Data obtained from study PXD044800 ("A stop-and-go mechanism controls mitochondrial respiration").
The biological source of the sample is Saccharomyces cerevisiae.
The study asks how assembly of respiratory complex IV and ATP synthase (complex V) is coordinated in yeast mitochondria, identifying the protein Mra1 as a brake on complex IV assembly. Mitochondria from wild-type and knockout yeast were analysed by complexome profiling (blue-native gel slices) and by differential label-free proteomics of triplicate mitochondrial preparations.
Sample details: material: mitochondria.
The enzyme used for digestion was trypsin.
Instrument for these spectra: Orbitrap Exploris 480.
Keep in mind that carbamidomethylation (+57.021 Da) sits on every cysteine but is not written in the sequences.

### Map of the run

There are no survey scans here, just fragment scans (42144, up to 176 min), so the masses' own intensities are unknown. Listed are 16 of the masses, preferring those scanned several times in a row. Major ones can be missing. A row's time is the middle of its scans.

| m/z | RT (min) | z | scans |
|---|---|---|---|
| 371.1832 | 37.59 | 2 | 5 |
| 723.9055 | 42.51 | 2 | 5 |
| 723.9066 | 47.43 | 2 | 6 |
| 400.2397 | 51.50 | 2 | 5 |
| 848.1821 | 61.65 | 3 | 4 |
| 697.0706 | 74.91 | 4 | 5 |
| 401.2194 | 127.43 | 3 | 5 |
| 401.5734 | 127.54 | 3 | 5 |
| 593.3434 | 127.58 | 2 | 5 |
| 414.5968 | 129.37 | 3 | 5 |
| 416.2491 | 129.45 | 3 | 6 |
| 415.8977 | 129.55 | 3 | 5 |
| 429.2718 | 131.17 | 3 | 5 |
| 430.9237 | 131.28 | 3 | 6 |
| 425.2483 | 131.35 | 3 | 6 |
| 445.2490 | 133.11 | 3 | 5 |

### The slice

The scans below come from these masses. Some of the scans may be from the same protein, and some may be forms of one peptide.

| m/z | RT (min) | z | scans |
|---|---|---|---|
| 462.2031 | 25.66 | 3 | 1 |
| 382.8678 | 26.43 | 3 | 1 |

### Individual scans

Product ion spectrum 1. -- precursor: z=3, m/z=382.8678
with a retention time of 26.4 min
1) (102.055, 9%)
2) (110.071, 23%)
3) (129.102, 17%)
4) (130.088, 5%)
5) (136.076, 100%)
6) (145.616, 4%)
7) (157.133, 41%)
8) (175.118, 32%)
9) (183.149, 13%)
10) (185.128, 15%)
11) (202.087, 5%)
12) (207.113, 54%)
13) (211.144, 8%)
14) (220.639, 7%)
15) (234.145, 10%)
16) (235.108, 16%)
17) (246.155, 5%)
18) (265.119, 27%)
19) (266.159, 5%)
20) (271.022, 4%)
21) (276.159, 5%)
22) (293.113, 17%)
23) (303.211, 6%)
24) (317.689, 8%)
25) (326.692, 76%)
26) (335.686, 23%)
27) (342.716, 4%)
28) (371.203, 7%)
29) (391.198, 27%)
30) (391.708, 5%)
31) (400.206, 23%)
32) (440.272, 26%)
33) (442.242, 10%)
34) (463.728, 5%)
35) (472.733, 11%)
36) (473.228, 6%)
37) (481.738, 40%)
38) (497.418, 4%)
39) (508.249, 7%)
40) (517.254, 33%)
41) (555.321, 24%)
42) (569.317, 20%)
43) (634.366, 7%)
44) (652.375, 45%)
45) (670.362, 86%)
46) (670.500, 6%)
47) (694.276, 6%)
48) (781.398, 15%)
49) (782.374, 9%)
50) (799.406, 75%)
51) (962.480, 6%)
Explained peaks: 175.12 = y1 | 303.21 = y2 | 440.27 = y3 | 220.64 = y3^2+ | 569.32 = y4 | 670.36 = y5 | 335.69 = y5^2+ | 799.41 = y6 | 400.21 = y6^2+ | 962.48 = y7 | 481.74 = y7^2+ | 517.25 = y8^2+ | 185.13 = b2 | 276.16 = y4-H2O^2+ | 781.40 = y6-H2O | 782.37 = y6-NH3 | 391.20 = y6-H2O^2+ | 472.73 = y7-H2O^2+ | 473.23 = y7-NH3^2+ | 508.25 = y8-H2O^2+ | 157.13 = a2 | 207.11 = int(AY-CO) | 235.11 = int(AY) | 265.12 = int(YE-CO) | 266.16 = int(HK) | 293.11 = int(YE) | 102.06 = immonium E | 110.07 = immonium H | 136.08 = immonium Y
Possible sequences:
- LAYETEHKR	99%
Protein: Mitochondrial carrier protein LEU5 (LEU5, P38702)

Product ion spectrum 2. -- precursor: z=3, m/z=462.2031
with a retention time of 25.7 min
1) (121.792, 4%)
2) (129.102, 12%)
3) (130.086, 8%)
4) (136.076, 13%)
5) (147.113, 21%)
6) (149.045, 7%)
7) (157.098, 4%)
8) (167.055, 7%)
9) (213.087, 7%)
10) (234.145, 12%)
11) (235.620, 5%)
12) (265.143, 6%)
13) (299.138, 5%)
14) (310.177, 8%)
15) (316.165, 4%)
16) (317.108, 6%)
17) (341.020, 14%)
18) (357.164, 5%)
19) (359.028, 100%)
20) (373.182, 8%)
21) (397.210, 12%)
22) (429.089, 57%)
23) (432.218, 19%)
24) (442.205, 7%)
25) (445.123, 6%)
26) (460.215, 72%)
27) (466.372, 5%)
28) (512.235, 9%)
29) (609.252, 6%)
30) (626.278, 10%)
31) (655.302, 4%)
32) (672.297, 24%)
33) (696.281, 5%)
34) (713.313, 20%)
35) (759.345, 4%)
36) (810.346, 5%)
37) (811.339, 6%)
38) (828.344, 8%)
Explained peaks: 147.11 = y1 | 310.18 = y2 | 397.21 = y3 | 512.24 = y4 | 626.28 = y5 | 713.31 = y6 | 357.16 = y6^2+ | 828.34 = y7 | 373.18 = b3 | 460.22 = b4 | 672.30 = b6 | 129.10 = y1-H2O | 130.09 = y1-NH3 | 609.25 = y5-NH3 | 696.28 = y6-NH3 | 442.21 = b4-H2O | 432.22 = a4 | 213.09 = int(PD) | 317.11 = int(DSN) | 136.08 = immonium Y
Possible sequences:
- TRDSPDSNDSYK	99%
Protein: Mitochondrial carrier protein LEU5 (LEU5, P38702)

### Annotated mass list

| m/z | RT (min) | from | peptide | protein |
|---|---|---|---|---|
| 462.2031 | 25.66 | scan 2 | TRDSPDSNDSYK | LEU5 |
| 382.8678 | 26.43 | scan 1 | LAYETEHKR | LEU5 |

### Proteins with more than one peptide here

- Scans 1 and 2: 2 peptides of Mitochondrial carrier protein LEU5 (LEU5, P38702). These scans cover residues 2-13 and 160-168 of its 357 residues.